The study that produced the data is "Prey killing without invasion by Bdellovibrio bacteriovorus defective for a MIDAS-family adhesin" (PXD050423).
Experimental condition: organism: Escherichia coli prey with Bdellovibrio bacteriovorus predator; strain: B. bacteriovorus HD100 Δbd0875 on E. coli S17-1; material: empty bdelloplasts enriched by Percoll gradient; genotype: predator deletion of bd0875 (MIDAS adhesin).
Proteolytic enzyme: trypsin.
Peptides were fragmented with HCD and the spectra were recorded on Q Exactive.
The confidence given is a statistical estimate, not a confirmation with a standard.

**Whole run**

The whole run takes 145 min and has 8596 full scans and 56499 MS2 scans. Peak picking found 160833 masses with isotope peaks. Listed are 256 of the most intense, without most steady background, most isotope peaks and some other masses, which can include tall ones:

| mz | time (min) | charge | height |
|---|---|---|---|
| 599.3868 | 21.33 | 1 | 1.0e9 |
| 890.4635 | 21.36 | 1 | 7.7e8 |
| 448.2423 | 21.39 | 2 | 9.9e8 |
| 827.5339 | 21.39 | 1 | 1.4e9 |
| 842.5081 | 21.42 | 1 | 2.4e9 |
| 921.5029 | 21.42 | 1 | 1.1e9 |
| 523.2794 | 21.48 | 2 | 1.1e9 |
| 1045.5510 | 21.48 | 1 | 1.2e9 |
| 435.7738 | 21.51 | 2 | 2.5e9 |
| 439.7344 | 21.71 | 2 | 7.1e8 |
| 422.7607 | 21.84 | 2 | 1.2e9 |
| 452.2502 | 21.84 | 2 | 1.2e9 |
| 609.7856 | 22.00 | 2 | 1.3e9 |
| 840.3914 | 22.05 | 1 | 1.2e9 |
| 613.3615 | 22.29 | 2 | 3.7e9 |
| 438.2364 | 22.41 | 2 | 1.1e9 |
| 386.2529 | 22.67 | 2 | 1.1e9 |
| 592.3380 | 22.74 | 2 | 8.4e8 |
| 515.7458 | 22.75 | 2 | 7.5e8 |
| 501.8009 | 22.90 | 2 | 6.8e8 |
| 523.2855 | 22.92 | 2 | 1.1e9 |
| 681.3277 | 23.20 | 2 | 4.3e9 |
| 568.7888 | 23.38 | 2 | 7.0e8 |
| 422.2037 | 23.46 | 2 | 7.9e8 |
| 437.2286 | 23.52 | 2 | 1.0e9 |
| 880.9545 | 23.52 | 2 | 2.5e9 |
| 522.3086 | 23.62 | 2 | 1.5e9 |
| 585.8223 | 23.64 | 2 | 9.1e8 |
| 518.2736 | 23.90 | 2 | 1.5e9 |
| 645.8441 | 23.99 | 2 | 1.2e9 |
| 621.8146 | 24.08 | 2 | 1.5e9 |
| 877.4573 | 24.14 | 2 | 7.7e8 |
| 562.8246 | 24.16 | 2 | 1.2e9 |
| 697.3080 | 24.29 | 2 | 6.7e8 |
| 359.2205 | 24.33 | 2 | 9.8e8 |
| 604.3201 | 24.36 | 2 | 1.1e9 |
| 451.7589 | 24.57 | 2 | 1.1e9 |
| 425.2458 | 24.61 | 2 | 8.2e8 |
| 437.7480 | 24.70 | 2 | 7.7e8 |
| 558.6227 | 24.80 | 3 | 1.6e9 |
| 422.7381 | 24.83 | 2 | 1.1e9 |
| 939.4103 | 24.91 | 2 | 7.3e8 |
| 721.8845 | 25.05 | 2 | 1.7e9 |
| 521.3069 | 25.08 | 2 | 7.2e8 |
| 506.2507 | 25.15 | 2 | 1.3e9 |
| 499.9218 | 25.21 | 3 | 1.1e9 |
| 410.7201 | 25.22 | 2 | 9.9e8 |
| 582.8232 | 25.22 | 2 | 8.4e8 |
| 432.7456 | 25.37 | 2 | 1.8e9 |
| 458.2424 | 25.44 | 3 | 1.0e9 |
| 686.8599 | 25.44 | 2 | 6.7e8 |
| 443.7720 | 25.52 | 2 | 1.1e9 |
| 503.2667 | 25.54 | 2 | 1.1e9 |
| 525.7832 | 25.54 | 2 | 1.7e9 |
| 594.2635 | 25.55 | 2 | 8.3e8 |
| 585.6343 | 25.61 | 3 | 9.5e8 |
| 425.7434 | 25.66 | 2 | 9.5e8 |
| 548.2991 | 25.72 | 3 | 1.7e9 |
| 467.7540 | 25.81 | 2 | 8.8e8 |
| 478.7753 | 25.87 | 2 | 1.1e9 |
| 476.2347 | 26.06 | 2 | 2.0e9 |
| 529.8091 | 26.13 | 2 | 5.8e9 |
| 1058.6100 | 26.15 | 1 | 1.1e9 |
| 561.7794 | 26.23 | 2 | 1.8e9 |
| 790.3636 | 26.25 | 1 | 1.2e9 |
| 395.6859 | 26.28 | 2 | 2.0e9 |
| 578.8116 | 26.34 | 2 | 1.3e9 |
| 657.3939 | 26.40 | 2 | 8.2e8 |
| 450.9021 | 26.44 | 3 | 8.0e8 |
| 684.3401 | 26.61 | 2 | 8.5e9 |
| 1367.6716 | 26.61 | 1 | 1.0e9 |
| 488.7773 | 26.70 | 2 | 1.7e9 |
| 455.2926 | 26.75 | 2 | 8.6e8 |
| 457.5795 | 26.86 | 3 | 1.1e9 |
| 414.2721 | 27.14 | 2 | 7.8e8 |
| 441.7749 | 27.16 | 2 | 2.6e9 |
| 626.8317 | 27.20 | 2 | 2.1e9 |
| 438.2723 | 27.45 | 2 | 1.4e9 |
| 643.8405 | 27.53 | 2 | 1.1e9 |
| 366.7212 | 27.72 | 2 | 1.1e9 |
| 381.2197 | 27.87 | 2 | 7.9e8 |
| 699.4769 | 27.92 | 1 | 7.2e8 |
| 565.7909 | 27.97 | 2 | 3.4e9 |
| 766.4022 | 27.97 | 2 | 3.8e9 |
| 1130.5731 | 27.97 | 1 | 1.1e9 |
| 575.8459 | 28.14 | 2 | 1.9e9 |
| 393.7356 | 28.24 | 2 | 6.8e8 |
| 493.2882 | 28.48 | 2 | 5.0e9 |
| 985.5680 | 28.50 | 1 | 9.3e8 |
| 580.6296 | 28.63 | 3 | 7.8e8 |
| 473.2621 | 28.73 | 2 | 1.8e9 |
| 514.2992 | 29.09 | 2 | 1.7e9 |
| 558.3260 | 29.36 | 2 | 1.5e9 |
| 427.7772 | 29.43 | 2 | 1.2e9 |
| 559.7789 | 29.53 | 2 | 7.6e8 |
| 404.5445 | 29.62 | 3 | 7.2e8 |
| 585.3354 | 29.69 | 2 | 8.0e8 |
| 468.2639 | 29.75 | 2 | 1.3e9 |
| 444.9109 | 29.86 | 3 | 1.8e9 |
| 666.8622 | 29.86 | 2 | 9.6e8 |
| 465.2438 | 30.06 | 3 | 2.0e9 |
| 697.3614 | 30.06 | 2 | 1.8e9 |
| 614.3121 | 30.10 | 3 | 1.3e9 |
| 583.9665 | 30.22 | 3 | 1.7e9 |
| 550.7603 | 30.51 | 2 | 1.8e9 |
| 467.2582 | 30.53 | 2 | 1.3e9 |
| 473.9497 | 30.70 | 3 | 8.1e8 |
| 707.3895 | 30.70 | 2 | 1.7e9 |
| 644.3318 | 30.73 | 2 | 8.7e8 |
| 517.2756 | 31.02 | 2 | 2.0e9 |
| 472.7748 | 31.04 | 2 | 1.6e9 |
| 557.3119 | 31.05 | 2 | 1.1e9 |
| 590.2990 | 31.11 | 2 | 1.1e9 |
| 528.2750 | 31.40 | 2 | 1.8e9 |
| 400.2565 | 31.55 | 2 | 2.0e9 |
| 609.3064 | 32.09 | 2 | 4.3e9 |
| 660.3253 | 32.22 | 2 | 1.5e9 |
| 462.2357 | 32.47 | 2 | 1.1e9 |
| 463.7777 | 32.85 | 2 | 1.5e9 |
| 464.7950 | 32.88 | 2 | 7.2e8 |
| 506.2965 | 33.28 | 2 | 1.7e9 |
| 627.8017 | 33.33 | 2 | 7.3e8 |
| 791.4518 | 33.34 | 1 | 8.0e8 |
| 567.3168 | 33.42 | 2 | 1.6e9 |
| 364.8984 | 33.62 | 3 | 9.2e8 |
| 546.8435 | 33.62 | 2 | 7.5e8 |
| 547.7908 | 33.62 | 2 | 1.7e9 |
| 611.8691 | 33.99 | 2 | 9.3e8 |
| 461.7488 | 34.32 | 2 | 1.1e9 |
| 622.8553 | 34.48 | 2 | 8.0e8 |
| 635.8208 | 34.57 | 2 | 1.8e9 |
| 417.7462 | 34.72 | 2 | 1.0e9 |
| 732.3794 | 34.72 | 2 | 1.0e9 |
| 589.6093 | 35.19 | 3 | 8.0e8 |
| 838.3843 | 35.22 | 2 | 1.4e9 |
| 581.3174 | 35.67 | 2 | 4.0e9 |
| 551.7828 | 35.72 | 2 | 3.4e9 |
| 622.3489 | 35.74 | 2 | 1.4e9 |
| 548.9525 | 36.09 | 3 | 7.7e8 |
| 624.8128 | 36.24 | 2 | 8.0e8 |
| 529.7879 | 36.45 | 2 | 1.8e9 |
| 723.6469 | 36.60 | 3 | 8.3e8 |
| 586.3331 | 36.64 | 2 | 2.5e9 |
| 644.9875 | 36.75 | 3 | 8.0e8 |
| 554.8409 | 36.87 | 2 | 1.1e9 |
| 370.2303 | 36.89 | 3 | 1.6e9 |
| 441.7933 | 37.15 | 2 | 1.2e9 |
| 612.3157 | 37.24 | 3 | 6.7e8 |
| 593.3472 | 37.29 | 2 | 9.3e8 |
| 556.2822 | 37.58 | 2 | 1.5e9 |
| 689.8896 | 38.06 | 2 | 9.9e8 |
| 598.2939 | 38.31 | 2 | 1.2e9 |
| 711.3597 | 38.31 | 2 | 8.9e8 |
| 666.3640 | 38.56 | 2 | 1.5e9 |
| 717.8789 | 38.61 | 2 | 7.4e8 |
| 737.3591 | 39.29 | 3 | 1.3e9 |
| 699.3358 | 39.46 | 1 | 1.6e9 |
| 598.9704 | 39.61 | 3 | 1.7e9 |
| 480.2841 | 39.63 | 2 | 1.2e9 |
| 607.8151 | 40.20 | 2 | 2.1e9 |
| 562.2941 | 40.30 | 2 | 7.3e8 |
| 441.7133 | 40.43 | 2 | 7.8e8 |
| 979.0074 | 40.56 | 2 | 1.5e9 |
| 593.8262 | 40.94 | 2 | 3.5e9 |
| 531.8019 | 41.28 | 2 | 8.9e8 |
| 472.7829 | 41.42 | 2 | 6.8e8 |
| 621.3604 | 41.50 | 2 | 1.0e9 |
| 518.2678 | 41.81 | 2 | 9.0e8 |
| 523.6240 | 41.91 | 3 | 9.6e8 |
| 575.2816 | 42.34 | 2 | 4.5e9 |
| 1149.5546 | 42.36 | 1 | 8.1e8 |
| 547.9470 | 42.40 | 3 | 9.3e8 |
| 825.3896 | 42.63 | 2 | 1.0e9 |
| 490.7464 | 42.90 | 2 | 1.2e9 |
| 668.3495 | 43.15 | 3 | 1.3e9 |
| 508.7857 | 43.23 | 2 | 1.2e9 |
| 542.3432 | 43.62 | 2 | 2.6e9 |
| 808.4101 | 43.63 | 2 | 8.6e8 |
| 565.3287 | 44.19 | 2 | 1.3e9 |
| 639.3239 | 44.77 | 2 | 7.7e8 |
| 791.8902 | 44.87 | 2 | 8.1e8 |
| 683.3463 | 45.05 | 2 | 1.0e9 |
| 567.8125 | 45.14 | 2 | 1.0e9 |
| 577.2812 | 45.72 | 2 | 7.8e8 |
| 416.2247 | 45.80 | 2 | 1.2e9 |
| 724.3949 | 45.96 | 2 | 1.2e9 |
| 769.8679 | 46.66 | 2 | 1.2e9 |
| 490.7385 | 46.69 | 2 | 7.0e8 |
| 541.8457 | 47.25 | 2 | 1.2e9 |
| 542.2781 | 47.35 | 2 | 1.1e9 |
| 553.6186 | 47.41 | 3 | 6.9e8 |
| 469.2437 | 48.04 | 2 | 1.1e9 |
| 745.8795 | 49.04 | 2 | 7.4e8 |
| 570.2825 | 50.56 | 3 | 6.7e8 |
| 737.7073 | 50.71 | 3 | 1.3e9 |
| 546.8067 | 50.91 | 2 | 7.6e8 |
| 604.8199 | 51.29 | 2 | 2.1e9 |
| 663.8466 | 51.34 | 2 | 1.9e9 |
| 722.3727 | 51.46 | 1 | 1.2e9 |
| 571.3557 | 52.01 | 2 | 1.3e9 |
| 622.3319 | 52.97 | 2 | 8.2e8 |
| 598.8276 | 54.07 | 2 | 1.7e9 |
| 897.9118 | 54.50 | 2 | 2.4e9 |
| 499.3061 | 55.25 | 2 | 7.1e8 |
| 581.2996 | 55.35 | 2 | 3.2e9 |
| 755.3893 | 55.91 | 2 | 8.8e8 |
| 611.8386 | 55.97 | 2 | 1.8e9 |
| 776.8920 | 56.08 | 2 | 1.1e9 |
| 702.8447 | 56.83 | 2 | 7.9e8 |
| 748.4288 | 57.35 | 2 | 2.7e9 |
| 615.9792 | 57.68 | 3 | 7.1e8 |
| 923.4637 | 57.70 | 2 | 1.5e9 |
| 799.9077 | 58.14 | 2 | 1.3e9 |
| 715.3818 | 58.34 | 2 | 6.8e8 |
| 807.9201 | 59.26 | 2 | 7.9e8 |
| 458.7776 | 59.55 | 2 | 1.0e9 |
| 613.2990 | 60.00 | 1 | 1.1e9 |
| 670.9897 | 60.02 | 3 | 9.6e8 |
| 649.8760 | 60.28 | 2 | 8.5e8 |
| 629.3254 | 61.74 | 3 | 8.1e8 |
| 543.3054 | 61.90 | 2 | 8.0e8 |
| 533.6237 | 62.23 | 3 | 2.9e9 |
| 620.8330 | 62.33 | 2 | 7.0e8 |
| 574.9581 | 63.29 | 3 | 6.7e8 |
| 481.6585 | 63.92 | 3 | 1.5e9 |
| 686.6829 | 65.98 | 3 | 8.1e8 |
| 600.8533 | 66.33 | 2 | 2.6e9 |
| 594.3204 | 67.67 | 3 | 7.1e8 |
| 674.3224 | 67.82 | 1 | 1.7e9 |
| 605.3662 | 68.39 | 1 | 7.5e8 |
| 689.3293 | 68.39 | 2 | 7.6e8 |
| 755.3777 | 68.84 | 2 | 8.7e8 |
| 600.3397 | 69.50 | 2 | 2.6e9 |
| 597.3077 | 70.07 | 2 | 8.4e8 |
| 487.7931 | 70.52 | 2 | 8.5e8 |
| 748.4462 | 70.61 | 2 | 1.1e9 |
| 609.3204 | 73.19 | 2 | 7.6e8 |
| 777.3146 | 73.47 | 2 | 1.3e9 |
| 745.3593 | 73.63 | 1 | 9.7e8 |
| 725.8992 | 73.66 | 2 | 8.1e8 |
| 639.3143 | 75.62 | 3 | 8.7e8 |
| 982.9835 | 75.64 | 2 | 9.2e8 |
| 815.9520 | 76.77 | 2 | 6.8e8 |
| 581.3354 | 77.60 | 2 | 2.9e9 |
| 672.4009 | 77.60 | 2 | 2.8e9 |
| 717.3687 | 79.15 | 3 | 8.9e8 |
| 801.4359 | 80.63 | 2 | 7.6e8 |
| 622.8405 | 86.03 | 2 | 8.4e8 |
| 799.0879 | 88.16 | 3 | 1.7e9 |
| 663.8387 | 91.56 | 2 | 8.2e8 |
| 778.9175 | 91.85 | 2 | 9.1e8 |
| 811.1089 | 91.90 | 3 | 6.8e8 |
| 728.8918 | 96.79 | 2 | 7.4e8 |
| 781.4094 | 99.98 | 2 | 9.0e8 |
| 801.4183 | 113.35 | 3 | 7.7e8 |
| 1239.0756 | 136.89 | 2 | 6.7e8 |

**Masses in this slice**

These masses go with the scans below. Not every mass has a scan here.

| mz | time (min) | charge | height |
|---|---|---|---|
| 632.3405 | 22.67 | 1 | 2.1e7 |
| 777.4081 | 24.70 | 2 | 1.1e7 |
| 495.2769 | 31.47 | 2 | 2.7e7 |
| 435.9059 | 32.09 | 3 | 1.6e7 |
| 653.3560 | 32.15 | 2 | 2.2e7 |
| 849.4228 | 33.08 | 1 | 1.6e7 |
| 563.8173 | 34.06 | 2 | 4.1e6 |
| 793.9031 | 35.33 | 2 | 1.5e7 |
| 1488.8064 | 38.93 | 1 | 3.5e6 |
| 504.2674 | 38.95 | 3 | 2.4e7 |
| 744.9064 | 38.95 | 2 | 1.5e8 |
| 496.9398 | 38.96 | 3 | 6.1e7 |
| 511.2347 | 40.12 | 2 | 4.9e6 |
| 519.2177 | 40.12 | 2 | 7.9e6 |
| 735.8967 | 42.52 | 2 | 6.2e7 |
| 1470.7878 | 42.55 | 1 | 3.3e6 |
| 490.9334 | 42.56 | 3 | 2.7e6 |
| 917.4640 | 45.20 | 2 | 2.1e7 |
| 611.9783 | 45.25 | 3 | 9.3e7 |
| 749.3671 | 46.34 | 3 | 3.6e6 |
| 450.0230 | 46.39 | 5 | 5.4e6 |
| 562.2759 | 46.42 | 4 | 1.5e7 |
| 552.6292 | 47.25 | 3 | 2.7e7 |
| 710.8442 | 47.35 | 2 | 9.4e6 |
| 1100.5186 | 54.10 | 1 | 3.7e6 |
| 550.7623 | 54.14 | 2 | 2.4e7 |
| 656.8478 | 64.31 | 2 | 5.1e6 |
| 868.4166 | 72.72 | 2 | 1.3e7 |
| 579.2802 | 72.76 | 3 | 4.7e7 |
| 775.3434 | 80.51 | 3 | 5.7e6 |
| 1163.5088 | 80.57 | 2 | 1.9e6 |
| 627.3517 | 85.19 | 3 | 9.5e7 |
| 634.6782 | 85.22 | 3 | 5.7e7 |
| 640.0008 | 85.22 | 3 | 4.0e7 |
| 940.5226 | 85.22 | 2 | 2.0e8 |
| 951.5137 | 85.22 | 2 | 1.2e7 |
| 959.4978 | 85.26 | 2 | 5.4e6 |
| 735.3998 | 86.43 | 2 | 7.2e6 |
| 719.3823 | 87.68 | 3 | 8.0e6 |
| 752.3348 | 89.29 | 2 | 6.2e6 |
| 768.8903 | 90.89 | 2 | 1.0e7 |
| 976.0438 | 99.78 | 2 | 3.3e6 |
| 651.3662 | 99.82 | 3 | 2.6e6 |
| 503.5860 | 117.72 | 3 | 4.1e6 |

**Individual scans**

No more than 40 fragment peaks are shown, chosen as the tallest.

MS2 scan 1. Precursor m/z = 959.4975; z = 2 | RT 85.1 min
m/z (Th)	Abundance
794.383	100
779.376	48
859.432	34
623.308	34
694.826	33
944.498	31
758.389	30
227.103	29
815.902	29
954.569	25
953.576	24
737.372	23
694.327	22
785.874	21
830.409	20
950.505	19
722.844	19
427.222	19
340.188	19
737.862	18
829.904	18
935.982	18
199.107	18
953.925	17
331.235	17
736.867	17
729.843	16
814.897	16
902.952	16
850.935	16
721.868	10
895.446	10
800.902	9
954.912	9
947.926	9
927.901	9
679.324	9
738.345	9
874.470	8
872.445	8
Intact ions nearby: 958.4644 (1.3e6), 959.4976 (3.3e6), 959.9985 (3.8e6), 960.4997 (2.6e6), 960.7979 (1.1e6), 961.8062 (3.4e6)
First choice: ISPELLQISPEVQDALK with a calcium ion in place of two protons (+37.947 Da) (unlocalised) (prob. 40%)
Explained peaks: y(3) (331.235), y(15)++ (859.432), y(16)++ (902.952), b(4) (427.222), y(13)-H2O++ (737.372), y(15)-NH3++ (850.935), precursor-H2O++ (950.505)

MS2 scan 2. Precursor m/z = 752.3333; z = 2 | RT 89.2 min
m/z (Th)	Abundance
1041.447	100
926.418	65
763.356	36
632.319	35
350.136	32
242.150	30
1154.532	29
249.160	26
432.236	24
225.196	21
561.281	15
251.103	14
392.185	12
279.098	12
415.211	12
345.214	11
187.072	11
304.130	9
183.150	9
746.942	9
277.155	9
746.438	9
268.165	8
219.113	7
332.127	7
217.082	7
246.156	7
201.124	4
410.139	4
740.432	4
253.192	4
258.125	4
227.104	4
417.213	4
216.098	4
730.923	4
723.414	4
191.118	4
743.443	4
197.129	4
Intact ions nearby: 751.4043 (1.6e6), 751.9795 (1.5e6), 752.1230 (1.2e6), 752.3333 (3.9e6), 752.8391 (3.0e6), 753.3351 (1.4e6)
First choice: ADYIDYMAEWAR (prob. 99%)
Explained peaks: y(2) (246.156), y(3) (432.236), y(4) (561.281), y(5) (632.319), y(6) (763.356), y(7) (926.418), y(8) (1041.447), y(9) (1154.532), b(2) (187.072), b(3) (350.136), y(3)-NH3 (415.211), b(3)-H2O (332.127), YI-CO internal (249.160), DY-CO internal (251.103), WA internal (258.125), YI internal (277.155), DY internal (279.098), DYI internal (392.185), DYM internal (410.139)

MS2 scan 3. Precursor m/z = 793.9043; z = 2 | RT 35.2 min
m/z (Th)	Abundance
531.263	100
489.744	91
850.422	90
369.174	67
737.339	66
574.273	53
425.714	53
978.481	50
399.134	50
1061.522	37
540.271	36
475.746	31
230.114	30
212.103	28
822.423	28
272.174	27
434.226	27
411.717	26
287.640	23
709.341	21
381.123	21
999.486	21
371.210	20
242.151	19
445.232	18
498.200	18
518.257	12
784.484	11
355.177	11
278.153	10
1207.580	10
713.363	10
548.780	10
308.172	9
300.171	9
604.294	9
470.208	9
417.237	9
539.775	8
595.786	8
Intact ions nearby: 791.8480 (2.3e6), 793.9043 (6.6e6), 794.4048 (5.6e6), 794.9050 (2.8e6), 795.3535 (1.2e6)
First choice: HGLHEYLQTQVVY (prob. 99%)
Explained peaks: b(3) (308.172), b(4) (445.232), b(5) (574.273), b(6) (737.339), b(6)++ (369.174), b(7) (850.422), b(7)++ (425.714), b(8) (978.481), b(8)++ (489.744), b(9)++ (540.271), b(10) (1207.580), b(10)++ (604.294), b(9)-H2O (1061.522), b(9)-H2O++ (531.263), b(10)-NH3++ (595.786), a(4) (417.237), a(6) (709.341), a(7) (822.423), QT-H2O internal (212.103), QT internal (230.114), LQ internal (242.151)

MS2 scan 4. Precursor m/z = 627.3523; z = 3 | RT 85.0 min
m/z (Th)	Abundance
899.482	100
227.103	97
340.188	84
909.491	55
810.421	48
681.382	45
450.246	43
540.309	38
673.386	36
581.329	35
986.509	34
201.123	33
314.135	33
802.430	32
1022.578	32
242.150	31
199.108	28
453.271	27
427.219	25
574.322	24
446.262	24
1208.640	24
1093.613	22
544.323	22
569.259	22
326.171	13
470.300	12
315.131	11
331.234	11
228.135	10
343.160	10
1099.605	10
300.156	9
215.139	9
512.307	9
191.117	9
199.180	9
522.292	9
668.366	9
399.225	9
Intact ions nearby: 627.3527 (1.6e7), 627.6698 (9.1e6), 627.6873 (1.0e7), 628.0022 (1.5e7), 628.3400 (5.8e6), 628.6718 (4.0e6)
First choice: ISPELLQISPEVQDALK (prob. 99%)
Explained peaks: y(3) (331.234), y(4) (446.262), y(5) (574.322), y(6) (673.386), y(7) (802.430), y(8) (899.482), y(8)++ (450.246), y(9) (986.509), y(10) (1099.605), b(2) (201.123), b(4) (427.219), b(5) (540.309), b(5)-H2O (522.292), a(4) (399.225), a(5) (512.307), DAL internal (300.156), SPE internal (314.135), QDA internal (315.131), PEV internal (326.171), PEL internal (340.188), VQD internal (343.160), PELL internal (453.271), PEVQD internal (569.259), PELLQ internal (581.329)

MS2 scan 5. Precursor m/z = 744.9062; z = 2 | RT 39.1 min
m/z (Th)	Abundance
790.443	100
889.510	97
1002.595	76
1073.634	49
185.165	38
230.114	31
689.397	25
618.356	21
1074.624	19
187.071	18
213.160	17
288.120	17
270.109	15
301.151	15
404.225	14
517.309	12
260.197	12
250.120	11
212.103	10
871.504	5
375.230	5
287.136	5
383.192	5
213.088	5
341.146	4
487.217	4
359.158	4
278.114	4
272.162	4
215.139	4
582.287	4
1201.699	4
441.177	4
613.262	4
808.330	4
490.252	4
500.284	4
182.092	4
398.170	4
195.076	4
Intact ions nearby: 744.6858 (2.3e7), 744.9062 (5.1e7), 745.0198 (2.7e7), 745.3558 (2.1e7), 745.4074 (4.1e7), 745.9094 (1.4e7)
First choice: GETQALVTATLGTAR (prob. 99%)
Explained peaks: y(4) (404.225), y(5) (517.309), y(6) (618.356), y(7) (689.397), y(8) (790.443), y(9) (889.510), y(10) (1002.595), y(11) (1073.634), y(12) (1201.699), b(2) (187.071), b(3) (288.120), b(5) (487.217), y(5)-NH3 (500.284), y(9)-H2O (871.504), b(3)-H2O (270.109), b(4)-H2O (398.170), b(6)-H2O (582.287), LV-CO internal (185.165), TQ-H2O internal (212.103), LV internal (213.160), TL internal (215.139), TQ internal (230.114), VTA internal (272.162), TQA internal (301.151), ETQ-H2O internal (341.146), ETQ internal (359.158)

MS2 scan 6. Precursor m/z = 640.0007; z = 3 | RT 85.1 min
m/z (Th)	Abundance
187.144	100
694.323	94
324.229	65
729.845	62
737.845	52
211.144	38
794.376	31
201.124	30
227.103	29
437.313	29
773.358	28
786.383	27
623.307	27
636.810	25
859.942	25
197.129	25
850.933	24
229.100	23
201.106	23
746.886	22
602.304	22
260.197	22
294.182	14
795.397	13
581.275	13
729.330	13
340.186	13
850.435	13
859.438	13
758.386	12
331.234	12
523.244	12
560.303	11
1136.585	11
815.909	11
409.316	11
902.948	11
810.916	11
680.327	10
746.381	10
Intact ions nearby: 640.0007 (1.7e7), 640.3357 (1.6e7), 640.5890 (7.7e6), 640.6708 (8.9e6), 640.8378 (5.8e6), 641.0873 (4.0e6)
First choice: ISPELLQISPEVQDALK and a calcium ion in place of two protons (+37.947 Da), position not fixed by the fragments (prob. 40%)
Explained peaks: y(2) (260.197), y(3) (331.234), y(13)++ (746.381), y(14)++ (810.916), y(15)++ (859.438), y(16)++ (902.948), y(16)+++ (602.304), b(2) (201.124), y(15)-H2O++ (850.435), y(15)-NH3++ (850.933), y(15)++ M+1 (859.942)

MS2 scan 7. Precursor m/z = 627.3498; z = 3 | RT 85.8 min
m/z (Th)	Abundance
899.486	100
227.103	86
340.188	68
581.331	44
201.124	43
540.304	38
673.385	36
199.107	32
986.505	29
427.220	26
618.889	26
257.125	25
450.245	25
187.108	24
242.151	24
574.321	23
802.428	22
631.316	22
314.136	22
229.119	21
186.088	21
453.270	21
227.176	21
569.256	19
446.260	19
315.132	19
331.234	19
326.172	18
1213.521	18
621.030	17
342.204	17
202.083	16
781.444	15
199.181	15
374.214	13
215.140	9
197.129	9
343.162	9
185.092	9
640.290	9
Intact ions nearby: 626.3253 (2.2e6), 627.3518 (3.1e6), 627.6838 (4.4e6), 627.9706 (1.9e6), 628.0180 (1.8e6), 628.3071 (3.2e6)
The same precursor as scan 4. The peaks in common include scan 4's y(3), y(4), y(5), y(6), y(7), y(8), y(8)++ and y(9).
First choice: ISPELLQISPEVQDALK (prob. 99%)
Explained peaks: y(3) (331.234), y(4) (446.260), y(5) (574.321), y(6) (673.385), y(7) (802.428), y(8) (899.486), y(8)++ (450.245), y(9) (986.505), b(2) (201.124), b(4) (427.220), b(5) (540.304), b(7) (781.444), SPE internal (314.136), QDA internal (315.132), PEV internal (326.172), PEL internal (340.188), VQD internal (343.162), PELL internal (453.270), PEVQD internal (569.256), PELLQ internal (581.331), PEVQDA internal (640.290)

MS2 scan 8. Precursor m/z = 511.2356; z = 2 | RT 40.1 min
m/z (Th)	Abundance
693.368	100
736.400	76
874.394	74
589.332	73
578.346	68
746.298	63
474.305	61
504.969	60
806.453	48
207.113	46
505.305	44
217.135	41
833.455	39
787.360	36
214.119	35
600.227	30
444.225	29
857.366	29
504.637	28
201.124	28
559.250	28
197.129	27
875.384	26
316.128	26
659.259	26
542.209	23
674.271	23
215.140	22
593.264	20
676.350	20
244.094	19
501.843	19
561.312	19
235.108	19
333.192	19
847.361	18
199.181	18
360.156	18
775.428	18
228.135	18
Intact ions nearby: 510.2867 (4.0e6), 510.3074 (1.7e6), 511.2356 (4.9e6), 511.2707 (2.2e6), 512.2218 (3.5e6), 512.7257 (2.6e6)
First choice: FSIDDFQK + a sodium ion in place of a proton (+21.982 Da) (site open) (prob. 90%)
Explained peaks: y(4) (559.250), y(5) (674.271), y(6) (787.360), y(7) (874.394), b(2) (235.108), b(5) (600.227), y(7)-NH3 (857.366), a(2) (207.113)

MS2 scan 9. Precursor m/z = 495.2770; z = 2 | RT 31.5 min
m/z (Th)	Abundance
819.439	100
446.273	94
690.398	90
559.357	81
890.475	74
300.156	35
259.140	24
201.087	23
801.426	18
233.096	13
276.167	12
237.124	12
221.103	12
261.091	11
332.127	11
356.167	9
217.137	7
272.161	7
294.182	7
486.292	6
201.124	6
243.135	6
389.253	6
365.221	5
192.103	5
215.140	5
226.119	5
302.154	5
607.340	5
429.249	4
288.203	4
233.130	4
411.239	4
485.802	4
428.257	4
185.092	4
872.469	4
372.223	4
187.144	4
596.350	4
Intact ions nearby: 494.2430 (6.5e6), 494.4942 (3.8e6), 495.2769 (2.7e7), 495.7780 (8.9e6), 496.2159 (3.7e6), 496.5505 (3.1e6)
First choice: GLEMTVALR (prob. 80%)
Explained peaks: y(2) (288.203), y(5) (559.357), y(6) (690.398), y(7) (819.439), b(3) (300.156), y(7)-H2O (801.426), a(3) (272.161), TV internal (201.124), LE-CO internal (215.140), MT internal (233.096), LE internal (243.135), EM internal (261.091)

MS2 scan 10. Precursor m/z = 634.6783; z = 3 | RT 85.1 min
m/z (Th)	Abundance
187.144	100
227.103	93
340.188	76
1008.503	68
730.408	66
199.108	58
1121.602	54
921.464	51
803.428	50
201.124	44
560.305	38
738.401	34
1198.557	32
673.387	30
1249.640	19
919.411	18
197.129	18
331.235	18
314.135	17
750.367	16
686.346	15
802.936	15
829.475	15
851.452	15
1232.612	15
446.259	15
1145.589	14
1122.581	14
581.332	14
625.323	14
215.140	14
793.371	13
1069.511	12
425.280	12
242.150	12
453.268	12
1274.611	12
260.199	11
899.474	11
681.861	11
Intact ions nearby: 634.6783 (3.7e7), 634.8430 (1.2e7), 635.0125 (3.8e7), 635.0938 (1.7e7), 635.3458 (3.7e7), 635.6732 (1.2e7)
Against scan 4, the neutral mass is about 21.98 Da heavier. Recurring here: scan 4's b(2), y(3), y(4) and y(6). Moved by the same mass: scan 4's y(8) to 921.464, y(9) to 1008.503, y(10) to 1121.602.
First choice: ISPELLQISPEVQDALK, carrying a sodium ion in place of a proton (+21.982 Da) at an undetermined site (prob. 90%)
Explained peaks: y(2) (260.199), y(3) (331.235), y(4) (446.259), y(6) (673.387), y(8) (921.464), y(9) (1008.503), y(10) (1121.602), y(11) (1249.640), y(11)++ (625.323), y(12)++ (681.861), y(13)++ (738.401), y(14)++ (802.936), y(15)++ (851.452), b(2) (201.124), y(11)-NH3 (1232.612), SPE internal (314.135), PEL internal (340.188), PELL internal (453.268), PELLQ internal (581.332)

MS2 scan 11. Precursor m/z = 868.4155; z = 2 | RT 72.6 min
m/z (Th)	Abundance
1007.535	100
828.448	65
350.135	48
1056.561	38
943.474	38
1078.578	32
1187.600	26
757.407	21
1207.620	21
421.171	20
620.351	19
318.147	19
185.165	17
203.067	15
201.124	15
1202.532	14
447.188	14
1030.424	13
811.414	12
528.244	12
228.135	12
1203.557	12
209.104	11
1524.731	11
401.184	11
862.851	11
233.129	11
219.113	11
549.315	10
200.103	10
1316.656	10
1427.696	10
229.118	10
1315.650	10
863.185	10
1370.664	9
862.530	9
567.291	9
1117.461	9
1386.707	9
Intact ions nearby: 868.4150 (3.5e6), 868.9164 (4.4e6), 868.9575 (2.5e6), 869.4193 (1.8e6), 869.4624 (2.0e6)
First choice: SDFAQMLDAHANFLR (prob. 99%)
Explained peaks: y(4) (549.315), y(5) (620.351), y(6) (757.407), y(7) (828.448), y(8) (943.474), y(9) (1056.561), y(10) (1187.600), y(11) (1315.650), y(12) (1386.707), b(2) (203.067), b(3) (350.135), b(4) (421.171), y(7)-NH3 (811.414), AQ internal (200.103), LD-CO internal (201.124), AH internal (209.104), FA internal (219.113), LD internal (229.118), y(11) M+1 (1316.656)

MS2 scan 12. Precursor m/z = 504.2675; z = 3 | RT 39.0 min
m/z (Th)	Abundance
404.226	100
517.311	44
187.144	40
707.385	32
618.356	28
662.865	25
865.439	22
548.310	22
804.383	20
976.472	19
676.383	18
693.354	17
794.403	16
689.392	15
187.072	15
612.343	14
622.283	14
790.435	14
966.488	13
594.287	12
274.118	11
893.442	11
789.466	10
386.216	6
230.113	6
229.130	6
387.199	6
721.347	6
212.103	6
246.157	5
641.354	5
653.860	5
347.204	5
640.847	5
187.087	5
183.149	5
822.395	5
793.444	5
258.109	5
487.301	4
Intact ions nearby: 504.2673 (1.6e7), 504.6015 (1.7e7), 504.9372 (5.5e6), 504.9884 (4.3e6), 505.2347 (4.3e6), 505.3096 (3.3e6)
First choice: no reliable match

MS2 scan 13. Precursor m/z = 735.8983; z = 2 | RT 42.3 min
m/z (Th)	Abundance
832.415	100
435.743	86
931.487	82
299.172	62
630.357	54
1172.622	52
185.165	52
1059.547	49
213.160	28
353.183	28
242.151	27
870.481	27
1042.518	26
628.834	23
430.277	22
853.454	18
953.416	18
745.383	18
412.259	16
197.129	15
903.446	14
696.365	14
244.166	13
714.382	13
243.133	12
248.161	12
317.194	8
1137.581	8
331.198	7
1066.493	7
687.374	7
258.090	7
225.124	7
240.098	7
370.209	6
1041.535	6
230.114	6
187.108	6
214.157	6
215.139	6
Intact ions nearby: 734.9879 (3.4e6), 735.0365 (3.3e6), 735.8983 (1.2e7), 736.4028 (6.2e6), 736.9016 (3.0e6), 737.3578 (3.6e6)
First choice: GIQLQVSDAELAAR (prob. 99%)
Explained peaks: y(3) (317.194), y(4) (430.277), y(6) (630.357), y(7) (745.383), y(8) (832.415), y(9) (931.487), y(10) (1059.547), y(11) (1172.622), b(3) (299.172), b(4) (412.259), b(10) (1041.535), y(10)-NH3 (1042.518), b(11)-NH3 (1137.581), VS internal (187.108), IQ-CO internal (214.157), EL-CO internal (215.139), EL-H2O internal (225.124), IQ internal (242.151), EL internal (243.133), QLQ internal (370.209)

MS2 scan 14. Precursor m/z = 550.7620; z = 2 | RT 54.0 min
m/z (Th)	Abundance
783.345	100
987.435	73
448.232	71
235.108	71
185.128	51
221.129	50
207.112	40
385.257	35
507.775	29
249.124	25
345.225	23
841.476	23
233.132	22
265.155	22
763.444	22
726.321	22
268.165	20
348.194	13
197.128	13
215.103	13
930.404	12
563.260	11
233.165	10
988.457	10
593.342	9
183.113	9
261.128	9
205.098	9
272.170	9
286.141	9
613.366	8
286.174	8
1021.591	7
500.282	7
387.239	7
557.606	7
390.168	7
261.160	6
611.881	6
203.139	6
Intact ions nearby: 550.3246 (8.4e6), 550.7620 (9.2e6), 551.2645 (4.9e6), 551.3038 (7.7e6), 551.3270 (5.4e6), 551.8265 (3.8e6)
First choice: LGFGYDWSR (prob. 99%)
Explained peaks: y(3) (448.232), y(4) (563.260), y(5) (726.321), y(6) (783.345), y(7) (930.404), y(8) (987.435)

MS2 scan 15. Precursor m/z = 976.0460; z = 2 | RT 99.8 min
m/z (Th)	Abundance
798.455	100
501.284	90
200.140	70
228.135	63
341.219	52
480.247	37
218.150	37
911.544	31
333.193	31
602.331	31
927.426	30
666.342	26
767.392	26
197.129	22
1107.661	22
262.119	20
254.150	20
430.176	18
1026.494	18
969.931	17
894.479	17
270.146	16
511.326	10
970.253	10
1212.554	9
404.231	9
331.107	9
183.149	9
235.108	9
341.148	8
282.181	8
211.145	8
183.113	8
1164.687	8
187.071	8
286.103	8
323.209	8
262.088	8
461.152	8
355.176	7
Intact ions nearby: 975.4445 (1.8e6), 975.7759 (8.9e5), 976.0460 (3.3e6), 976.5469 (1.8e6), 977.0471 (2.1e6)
First choice: NLLAGGFNGPVLPVTPAWK (prob. 99%)
Explained peaks: y(2) (333.193), y(3) (404.231), y(4) (501.284), y(5) (602.331), y(7) (798.455), y(8) (911.544), y(10) (1107.661), y(11) (1164.687), b(2) (228.135), b(3) (341.219), b(3)-H2O (323.209), a(2) (200.140), LP-CO internal (183.149), PV internal (197.129), LP internal (211.145), GPV internal (254.150), FN internal (262.119), TPA internal (270.146), PAW internal (355.176)

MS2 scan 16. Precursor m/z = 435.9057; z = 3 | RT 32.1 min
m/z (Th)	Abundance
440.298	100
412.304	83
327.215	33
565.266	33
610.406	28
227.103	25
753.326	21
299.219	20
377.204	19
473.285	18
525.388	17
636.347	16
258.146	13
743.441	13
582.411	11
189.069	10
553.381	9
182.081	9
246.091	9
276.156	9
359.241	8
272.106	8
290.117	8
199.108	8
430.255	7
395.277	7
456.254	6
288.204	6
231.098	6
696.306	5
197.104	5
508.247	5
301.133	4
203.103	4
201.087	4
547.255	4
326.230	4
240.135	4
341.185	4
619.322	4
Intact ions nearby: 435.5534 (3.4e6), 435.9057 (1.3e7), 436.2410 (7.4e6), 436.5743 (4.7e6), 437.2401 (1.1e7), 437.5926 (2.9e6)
First choice: RGLLIGMGMTEK (prob. 99%)
Explained peaks: y(2) (276.156), y(3) (377.204), y(4) (508.247), y(5) (565.266), y(6) (696.306), y(7) (753.326), b(3) (327.215), b(4) (440.298), b(5) (553.381), b(6) (610.406), y(2)-H2O (258.146), y(5)-H2O (547.255), b(2)-NH3 (197.104), b(9)-H2O++ (456.254), a(3) (299.219), a(4) (412.304), a(5) (525.388), a(6) (582.411), GM internal (189.069), TE-CO internal (203.103), TE internal (231.098), GMG internal (246.091), GMT-H2O internal (272.106), GMT internal (290.117)

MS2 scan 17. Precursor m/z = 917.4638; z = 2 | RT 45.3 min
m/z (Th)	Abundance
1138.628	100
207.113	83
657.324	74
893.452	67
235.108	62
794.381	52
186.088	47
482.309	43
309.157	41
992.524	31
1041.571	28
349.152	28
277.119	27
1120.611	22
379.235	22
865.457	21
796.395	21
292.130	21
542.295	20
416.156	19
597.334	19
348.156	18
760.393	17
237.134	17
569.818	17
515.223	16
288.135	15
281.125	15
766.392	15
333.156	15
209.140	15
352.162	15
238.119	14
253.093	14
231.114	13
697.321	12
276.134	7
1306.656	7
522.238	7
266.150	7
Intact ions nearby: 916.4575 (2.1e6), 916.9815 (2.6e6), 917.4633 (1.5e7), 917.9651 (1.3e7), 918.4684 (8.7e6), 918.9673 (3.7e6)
First choice: AYGQFEPPALYDHVVK (prob. 90%)
Explained peaks: y(4) (482.309), y(5) (597.334), y(6) (760.393), y(9) (1041.571), y(10) (1138.628), y(10)++ (569.818), b(2) (235.108), b(3) (292.130), y(10)-H2O (1120.611), a(2) (207.113), PPA internal (266.150), GQF internal (333.156), YGQ internal (349.152), DHV internal (352.162), PPAL internal (379.235), YDH internal (416.156), YDHV internal (515.223), PPALY internal (542.295), PPALYD internal (657.324)

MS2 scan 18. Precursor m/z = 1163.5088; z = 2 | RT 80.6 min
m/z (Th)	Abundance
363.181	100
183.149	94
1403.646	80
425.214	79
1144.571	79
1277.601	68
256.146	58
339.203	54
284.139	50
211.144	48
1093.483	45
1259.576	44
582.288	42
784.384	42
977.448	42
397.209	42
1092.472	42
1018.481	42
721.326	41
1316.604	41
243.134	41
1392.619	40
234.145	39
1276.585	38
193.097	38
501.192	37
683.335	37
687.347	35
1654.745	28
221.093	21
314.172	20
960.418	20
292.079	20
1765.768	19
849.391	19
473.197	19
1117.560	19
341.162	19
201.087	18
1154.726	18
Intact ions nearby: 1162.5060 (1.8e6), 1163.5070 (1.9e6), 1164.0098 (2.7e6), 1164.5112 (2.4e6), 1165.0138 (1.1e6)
First choice: EALEMC(cam)WQAIDQGASGVDMGR at M+2 (prob. 75%); EALEMC(cam)WQ(deam)AIDQGASGVDMGR at M+1 (prob. 10%)
Either deamidation, or the instrument picked a heavier isotope.
Explained peaks (first sequence): y(3) (363.181), y(7) (721.326), y(9) (849.391), y(10) (977.448), y(11) (1092.472), y(13) (1276.585), b(2) (201.087), b(3) (314.172), y(10)-NH3 (960.418), y(13)-NH3 (1259.576), y(11) M+1 (1093.483)

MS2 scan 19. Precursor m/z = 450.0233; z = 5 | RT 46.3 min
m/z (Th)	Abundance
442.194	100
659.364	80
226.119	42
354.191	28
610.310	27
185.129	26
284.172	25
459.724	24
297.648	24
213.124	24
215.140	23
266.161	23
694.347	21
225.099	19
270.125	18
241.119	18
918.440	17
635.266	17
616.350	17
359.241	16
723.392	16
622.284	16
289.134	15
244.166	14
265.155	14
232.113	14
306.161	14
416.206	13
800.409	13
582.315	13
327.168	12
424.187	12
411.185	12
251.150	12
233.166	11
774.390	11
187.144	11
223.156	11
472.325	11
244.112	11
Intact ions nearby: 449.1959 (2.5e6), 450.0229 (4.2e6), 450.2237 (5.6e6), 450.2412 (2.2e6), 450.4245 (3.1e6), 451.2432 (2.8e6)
First choice: PQTDPTLEWFLSHC(cam)HIHK (prob. 90%)
Explained peaks: y(2) (284.172), y(5) (694.347), y(6)++ (416.206), y(7) (918.440), y(7)++ (459.724), b(2) (226.119), b(3) (327.168), b(4) (442.194), y(2)-H2O (266.161), b(4)-H2O (424.187), b(6)-H2O (622.284), C(cam)HI internal (411.185), PTLEWF internal (774.390)

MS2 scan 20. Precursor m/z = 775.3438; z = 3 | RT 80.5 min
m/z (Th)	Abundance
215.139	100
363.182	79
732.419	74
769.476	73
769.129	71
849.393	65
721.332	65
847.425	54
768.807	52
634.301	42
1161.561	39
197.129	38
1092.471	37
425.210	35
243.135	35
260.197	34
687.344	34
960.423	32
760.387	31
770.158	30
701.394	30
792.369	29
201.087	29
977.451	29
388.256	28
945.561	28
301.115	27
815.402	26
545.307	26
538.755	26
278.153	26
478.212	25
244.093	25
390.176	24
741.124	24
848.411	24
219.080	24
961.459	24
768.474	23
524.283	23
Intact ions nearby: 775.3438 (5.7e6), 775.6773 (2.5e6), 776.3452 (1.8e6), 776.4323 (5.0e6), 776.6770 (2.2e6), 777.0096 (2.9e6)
First choice: EALEMC(cam)WQAIDQGASGVDMGR (prob. 90%)
Explained peaks: y(3) (363.182), y(4) (478.212), y(6) (634.301), y(7) (721.332), y(8) (792.369), y(9) (849.393), y(10) (977.451), y(11) (1092.471), b(2) (201.087), y(10)-NH3 (960.423), DQG internal (301.115)

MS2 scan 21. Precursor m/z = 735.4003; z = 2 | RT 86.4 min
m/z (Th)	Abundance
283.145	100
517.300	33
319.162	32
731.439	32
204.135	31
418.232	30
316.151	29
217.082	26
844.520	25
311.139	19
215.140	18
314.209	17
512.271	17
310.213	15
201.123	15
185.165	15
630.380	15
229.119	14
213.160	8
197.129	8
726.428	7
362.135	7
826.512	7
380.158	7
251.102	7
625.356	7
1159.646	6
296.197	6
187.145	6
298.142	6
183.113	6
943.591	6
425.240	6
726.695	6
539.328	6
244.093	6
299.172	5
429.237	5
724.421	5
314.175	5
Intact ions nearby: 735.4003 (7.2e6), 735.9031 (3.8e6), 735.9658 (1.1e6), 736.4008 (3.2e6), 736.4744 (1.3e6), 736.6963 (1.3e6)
First choice: FYSEVLTIVVDGK (prob. 99%)
Explained peaks: y(2) (204.135), y(3) (319.162), y(4) (418.232), y(5) (517.300), y(6) (630.380), y(7) (731.439), y(8) (844.520), y(9) (943.591), y(11) (1159.646), b(2) (311.139), y(8)-H2O (826.512), b(3)-H2O (380.158), a(2) (283.145), VL-CO internal (185.165), LT-CO internal (187.145), LT-H2O internal (197.129), EV-CO internal (201.123), VL internal (213.160), LT internal (215.140), SE internal (217.082), EV internal (229.119), YS internal (251.102), VLT-H2O internal (296.197), SEV-H2O internal (298.142), VVD internal (314.175), VLT internal (314.209), SEV internal (316.151), SEVL internal (429.237)

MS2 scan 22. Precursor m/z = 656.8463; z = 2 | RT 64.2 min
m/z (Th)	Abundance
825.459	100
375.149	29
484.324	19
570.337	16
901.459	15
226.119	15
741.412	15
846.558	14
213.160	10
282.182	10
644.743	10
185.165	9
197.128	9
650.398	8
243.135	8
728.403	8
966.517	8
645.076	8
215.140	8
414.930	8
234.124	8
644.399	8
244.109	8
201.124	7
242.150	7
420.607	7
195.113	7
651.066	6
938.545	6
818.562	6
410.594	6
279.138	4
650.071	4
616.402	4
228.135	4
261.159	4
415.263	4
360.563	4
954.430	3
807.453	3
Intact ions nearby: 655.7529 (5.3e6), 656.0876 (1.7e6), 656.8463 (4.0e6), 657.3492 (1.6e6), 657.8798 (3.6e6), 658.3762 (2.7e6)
First choice: MGWLPSAPQLGR (prob. 90%)
Explained peaks: y(5) (570.337), y(7) (728.403), y(8) (825.459), y(9) (938.545), b(3) (375.149), y(8)-H2O (807.453)

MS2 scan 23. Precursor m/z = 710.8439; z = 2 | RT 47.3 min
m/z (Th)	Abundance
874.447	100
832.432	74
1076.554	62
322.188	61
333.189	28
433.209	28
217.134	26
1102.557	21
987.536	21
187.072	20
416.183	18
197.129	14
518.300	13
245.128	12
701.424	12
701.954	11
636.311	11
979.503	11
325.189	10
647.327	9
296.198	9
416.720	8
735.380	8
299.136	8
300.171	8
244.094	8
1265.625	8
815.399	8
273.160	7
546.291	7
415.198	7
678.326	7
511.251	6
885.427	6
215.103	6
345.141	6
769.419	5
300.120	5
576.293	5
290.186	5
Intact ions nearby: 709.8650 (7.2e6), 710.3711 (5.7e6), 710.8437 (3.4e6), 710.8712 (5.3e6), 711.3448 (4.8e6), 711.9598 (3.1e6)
First choice: GEGTPFPVQADFR (prob. 90%)
Explained peaks: y(2) (322.188), y(5) (636.311), y(6) (735.380), y(7) (832.432), y(7)++ (416.720), y(8) (979.503), y(9) (1076.554), b(2) (187.072), b(3) (244.094), b(4) (345.141), y(7)-NH3 (815.399), PVQ internal (325.189), PVQAD internal (511.251)

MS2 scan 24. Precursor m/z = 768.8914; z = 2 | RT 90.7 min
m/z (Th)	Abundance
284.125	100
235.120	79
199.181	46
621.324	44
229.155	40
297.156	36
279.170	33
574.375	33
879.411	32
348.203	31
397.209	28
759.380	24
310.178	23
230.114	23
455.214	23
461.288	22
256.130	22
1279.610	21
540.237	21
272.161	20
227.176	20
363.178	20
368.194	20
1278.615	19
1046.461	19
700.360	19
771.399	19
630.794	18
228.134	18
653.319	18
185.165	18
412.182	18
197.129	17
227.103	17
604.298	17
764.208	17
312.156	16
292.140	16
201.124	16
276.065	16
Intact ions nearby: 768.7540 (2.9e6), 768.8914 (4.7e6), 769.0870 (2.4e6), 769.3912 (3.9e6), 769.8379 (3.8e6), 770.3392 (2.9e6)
First choice: AVTQTAQAC(cam)DLVIF (prob. 80%)
Explained peaks: y(2) (279.170), b(3) (272.161), b(7) (700.360), b(8) (771.399), b(10) (1046.461)

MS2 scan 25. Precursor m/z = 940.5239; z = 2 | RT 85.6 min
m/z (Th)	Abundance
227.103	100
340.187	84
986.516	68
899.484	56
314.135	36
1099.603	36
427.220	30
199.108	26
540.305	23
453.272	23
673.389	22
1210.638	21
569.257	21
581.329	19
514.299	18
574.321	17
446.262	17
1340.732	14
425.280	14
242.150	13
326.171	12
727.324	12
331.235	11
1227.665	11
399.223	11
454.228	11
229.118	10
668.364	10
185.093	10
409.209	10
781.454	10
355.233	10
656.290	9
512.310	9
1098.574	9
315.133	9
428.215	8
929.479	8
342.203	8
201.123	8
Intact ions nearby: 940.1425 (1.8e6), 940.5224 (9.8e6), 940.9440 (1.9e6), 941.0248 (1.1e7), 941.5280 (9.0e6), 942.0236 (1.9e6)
Same neutral mass as scan 4, at another charge. The peaks in common include scan 4's b(5), y(3), y(4), y(5), y(6), y(8), y(9) and y(10).
First choice: ISPELLQISPEVQDALK (prob. 99%)
Explained peaks: y(3) (331.235), y(4) (446.262), y(5) (574.321), y(6) (673.389), y(8) (899.484), y(9) (986.516), y(10) (1099.603), y(11) (1227.665), b(2) (201.123), b(4) (427.220), b(5) (540.305), b(7) (781.454), y(11)-NH3 (1210.638), b(4)-H2O (409.209), a(4) (399.223), a(5) (512.310), SP internal (185.093), PE-CO internal (199.108), PE internal (227.103), EV internal (229.118), LQ internal (242.150), SPE internal (314.135), QDA internal (315.133), PEV internal (326.171), PEL internal (340.187), LLQ internal (355.233), QDAL internal (428.215), PELL internal (453.272), PEVQ internal (454.228), PEVQD internal (569.257), PELLQ internal (581.329)

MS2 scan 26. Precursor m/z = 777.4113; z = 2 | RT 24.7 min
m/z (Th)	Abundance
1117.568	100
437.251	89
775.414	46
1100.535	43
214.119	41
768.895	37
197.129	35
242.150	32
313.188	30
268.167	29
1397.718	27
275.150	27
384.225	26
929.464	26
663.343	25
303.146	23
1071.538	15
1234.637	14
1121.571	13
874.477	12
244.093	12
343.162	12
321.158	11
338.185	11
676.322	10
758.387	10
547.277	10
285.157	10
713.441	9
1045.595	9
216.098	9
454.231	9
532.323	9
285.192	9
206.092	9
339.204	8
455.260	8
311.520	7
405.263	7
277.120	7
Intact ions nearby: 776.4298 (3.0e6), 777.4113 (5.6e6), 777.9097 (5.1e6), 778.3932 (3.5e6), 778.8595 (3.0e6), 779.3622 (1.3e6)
First choice: RYIVNEVQDVYR (prob. 99%)
Explained peaks: y(2) (338.185), y(3) (437.251), y(9) (1121.571), y(10) (1234.637), y(11) (1397.718), b(4) (532.323), b(6) (775.414), b(7) (874.477), b(9) (1117.568), y(2)-NH3 (321.158), b(2)-NH3 (303.146), b(6)-NH3 (758.387), b(9)-NH3 (1100.535), a(3) (405.263), precursor-NH3++ (768.895), VN internal (214.119), NE-CO internal (216.098), NE internal (244.093), VNE internal (343.162)

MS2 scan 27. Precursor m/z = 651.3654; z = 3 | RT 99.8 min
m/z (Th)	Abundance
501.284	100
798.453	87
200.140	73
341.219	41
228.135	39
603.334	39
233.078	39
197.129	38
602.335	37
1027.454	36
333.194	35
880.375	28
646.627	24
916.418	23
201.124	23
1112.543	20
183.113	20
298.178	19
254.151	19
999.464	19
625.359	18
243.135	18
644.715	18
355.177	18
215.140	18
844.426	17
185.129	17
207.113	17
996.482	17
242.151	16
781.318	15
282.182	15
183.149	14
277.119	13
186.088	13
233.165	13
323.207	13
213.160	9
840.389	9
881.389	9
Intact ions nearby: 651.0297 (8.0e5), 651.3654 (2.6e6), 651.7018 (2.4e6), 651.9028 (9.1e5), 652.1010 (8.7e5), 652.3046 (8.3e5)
First choice: NLLAGGFNGPVLPVTPAWK at M+1 (prob. 90%)
Explained peaks: y(2) (333.194), y(4) (501.284), y(5) (602.335), y(7) (798.453), b(2) (228.135), b(3) (341.219), b(3)-H2O (323.207), a(2) (200.140), VT-H2O internal (183.113), LA internal (185.129), AGG internal (186.088), PV internal (197.129), VT internal (201.124), VL internal (213.160), LAG internal (242.151), GPV internal (254.151), PVT internal (298.178), PAW internal (355.177), y(5) M+1 (603.334)

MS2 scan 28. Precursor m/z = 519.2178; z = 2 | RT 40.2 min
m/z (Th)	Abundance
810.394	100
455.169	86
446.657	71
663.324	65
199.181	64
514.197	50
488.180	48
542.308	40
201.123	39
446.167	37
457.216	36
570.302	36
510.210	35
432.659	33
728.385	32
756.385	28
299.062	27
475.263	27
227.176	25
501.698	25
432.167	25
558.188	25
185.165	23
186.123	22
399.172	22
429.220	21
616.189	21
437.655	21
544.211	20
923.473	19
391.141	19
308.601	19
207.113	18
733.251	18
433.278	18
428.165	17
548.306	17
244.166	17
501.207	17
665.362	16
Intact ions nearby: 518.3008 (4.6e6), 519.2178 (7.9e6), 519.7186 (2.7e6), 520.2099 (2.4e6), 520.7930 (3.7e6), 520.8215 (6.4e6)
First choice: no peptide assigned

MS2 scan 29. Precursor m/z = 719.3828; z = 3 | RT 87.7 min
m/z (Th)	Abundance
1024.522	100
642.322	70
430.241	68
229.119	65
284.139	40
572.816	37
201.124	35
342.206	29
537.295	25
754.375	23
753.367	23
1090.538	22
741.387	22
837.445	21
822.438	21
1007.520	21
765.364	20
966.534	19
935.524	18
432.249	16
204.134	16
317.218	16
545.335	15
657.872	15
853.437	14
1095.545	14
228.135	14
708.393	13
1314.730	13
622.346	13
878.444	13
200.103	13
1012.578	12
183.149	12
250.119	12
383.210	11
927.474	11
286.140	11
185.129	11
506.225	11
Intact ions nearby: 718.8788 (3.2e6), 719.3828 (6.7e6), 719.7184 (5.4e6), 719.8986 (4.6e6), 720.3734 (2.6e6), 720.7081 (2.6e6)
First choice: GAQVSHGQLETILNYIDIGK (prob. 90%)
Explained peaks: y(2) (204.134), y(3) (317.218), y(4) (432.249), y(5) (545.335), y(6) (708.393), y(7) (822.438), y(8) (935.524), b(8) (765.364), b(9) (878.444), b(11)-H2O (1090.538)

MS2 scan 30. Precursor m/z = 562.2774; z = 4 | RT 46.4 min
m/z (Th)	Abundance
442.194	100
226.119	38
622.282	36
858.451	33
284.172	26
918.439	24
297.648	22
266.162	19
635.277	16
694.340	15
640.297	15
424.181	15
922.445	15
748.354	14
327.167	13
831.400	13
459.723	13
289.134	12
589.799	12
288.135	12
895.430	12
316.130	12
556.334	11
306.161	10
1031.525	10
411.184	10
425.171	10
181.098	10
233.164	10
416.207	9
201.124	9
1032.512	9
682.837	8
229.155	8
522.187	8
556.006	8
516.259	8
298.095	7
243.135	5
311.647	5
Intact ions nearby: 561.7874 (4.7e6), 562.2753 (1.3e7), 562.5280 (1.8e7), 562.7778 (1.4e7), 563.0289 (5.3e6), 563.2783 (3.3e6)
The same neutral mass as scan 19, at another charge and at about the same time. Recurring here: scan 19's b(2), b(3), b(4), y(2), y(5), y(6)++, y(7) and y(7)++.
First choice: PQTDPTLEWFLSHC(cam)HIHK (prob. 99%)
Explained peaks: y(2) (284.172), y(5) (694.340), y(6) (831.400), y(6)++ (416.207), y(7) (918.439), y(7)++ (459.723), y(8) (1031.525), y(8)++ (516.259), y(9)++ (589.799), y(10)++ (682.837), b(2) (226.119), b(3) (327.167), b(4) (442.194), b(6) (640.297), y(2)-H2O (266.162), b(4)-H2O (424.181), b(4)-NH3 (425.171), b(6)-H2O (622.282), LS internal (201.124), LE internal (243.135), EW-CO internal (288.135), HC(cam) internal (298.095), EW internal (316.130), C(cam)HI internal (411.184), SHC(cam)H internal (522.187)

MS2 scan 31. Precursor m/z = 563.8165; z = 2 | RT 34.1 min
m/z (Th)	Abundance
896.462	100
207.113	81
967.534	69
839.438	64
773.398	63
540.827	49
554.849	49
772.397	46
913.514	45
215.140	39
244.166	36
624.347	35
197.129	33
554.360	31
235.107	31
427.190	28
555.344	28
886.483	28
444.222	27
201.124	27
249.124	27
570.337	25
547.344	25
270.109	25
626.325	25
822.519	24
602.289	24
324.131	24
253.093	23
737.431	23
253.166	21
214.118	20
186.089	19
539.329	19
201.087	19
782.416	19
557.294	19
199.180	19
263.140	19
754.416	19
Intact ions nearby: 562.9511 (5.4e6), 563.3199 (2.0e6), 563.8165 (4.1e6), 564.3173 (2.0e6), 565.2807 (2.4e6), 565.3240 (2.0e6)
First choice: GGVSLRPGDGVI (prob. 65%)
Explained peaks: y(6) (557.294), y(9) (913.514), b(3) (214.118), b(6) (570.337), b(9) (839.438), b(10) (896.462), PGD internal (270.109)

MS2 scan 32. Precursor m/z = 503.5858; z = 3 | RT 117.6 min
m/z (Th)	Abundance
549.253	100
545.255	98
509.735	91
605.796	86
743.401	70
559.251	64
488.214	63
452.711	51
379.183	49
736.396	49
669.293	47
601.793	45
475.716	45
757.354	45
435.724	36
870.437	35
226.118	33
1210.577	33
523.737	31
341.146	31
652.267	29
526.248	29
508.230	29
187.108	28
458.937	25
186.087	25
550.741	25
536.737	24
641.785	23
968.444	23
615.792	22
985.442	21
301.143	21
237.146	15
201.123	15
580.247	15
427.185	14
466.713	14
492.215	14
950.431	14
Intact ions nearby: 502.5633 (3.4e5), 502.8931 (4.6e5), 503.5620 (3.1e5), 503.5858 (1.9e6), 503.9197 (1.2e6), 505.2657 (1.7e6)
First choice: no reliable match

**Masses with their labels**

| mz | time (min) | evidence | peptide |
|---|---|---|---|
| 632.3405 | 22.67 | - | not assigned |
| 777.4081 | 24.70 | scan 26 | RYIVNEVQDVYR |
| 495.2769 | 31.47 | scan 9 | GLEMTVALR (uncertain) |
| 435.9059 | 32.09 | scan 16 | RGLLIGMGMTEK |
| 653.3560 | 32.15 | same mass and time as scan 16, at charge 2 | RGLLIGMGMTEK |
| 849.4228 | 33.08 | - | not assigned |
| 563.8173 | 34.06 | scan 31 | GGVSLRPGDGVI (uncertain) |
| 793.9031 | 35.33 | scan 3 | HGLHEYLQTQVVY |
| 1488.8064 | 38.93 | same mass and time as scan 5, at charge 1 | GETQALVTATLGTAR |
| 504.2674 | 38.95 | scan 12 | not assigned |
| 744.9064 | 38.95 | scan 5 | GETQALVTATLGTAR |
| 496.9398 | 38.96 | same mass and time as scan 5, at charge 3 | GETQALVTATLGTAR |
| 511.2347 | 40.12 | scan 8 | FSIDDFQK and a sodium ion in place of a proton (+21.982 Da), position not fixed by the fragments |
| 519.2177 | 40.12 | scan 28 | not assigned |
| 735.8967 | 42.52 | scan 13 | GIQLQVSDAELAAR |
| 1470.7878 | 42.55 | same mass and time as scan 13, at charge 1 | GIQLQVSDAELAAR |
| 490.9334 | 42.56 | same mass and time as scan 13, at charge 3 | GIQLQVSDAELAAR |
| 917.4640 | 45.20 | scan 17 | AYGQFEPPALYDHVVK |
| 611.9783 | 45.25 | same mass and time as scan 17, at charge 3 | AYGQFEPPALYDHVVK |
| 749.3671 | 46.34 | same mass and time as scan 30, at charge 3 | PQTDPTLEWFLSHC(cam)HIHK |
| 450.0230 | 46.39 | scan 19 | PQTDPTLEWFLSHC(cam)HIHK |
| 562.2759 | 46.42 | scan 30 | PQTDPTLEWFLSHC(cam)HIHK |
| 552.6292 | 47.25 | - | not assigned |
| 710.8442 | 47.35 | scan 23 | GEGTPFPVQADFR |
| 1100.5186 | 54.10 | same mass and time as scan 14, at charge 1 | LGFGYDWSR |
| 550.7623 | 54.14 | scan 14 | LGFGYDWSR |
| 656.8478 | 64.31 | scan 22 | MGWLPSAPQLGR |
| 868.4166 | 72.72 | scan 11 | SDFAQMLDAHANFLR |
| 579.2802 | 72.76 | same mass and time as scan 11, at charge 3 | SDFAQMLDAHANFLR |
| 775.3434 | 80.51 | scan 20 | EALEMC(cam)WQAIDQGASGVDMGR |
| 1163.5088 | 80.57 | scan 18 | EALEMC(cam)WQAIDQGASGVDMGR at M+2 (uncertain) |
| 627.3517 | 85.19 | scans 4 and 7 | ISPELLQISPEVQDALK |
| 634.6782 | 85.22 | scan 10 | ISPELLQISPEVQDALK, carrying a sodium ion in place of a proton (+21.982 Da) at an undetermined site |
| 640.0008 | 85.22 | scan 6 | ISPELLQISPEVQDALK with a calcium ion in place of two protons (+37.947 Da) (unlocalised) (only a guess) |
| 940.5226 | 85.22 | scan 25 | ISPELLQISPEVQDALK |
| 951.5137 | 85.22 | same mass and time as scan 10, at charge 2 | ISPELLQISPEVQDALK with a sodium ion in place of a proton (+21.982 Da) (unlocalised) |
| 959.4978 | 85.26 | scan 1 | ISPELLQISPEVQDALK, carrying a calcium ion in place of two protons (+37.947 Da) at an undetermined site (only a guess) |
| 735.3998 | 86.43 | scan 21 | FYSEVLTIVVDGK |
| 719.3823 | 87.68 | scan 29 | GAQVSHGQLETILNYIDIGK |
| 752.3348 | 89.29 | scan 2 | ADYIDYMAEWAR |
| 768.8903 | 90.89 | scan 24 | AVTQTAQAC(cam)DLVIF (uncertain) |
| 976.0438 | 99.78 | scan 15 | NLLAGGFNGPVLPVTPAWK |
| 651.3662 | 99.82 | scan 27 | NLLAGGFNGPVLPVTPAWK at M+1 |
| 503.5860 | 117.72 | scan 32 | not assigned |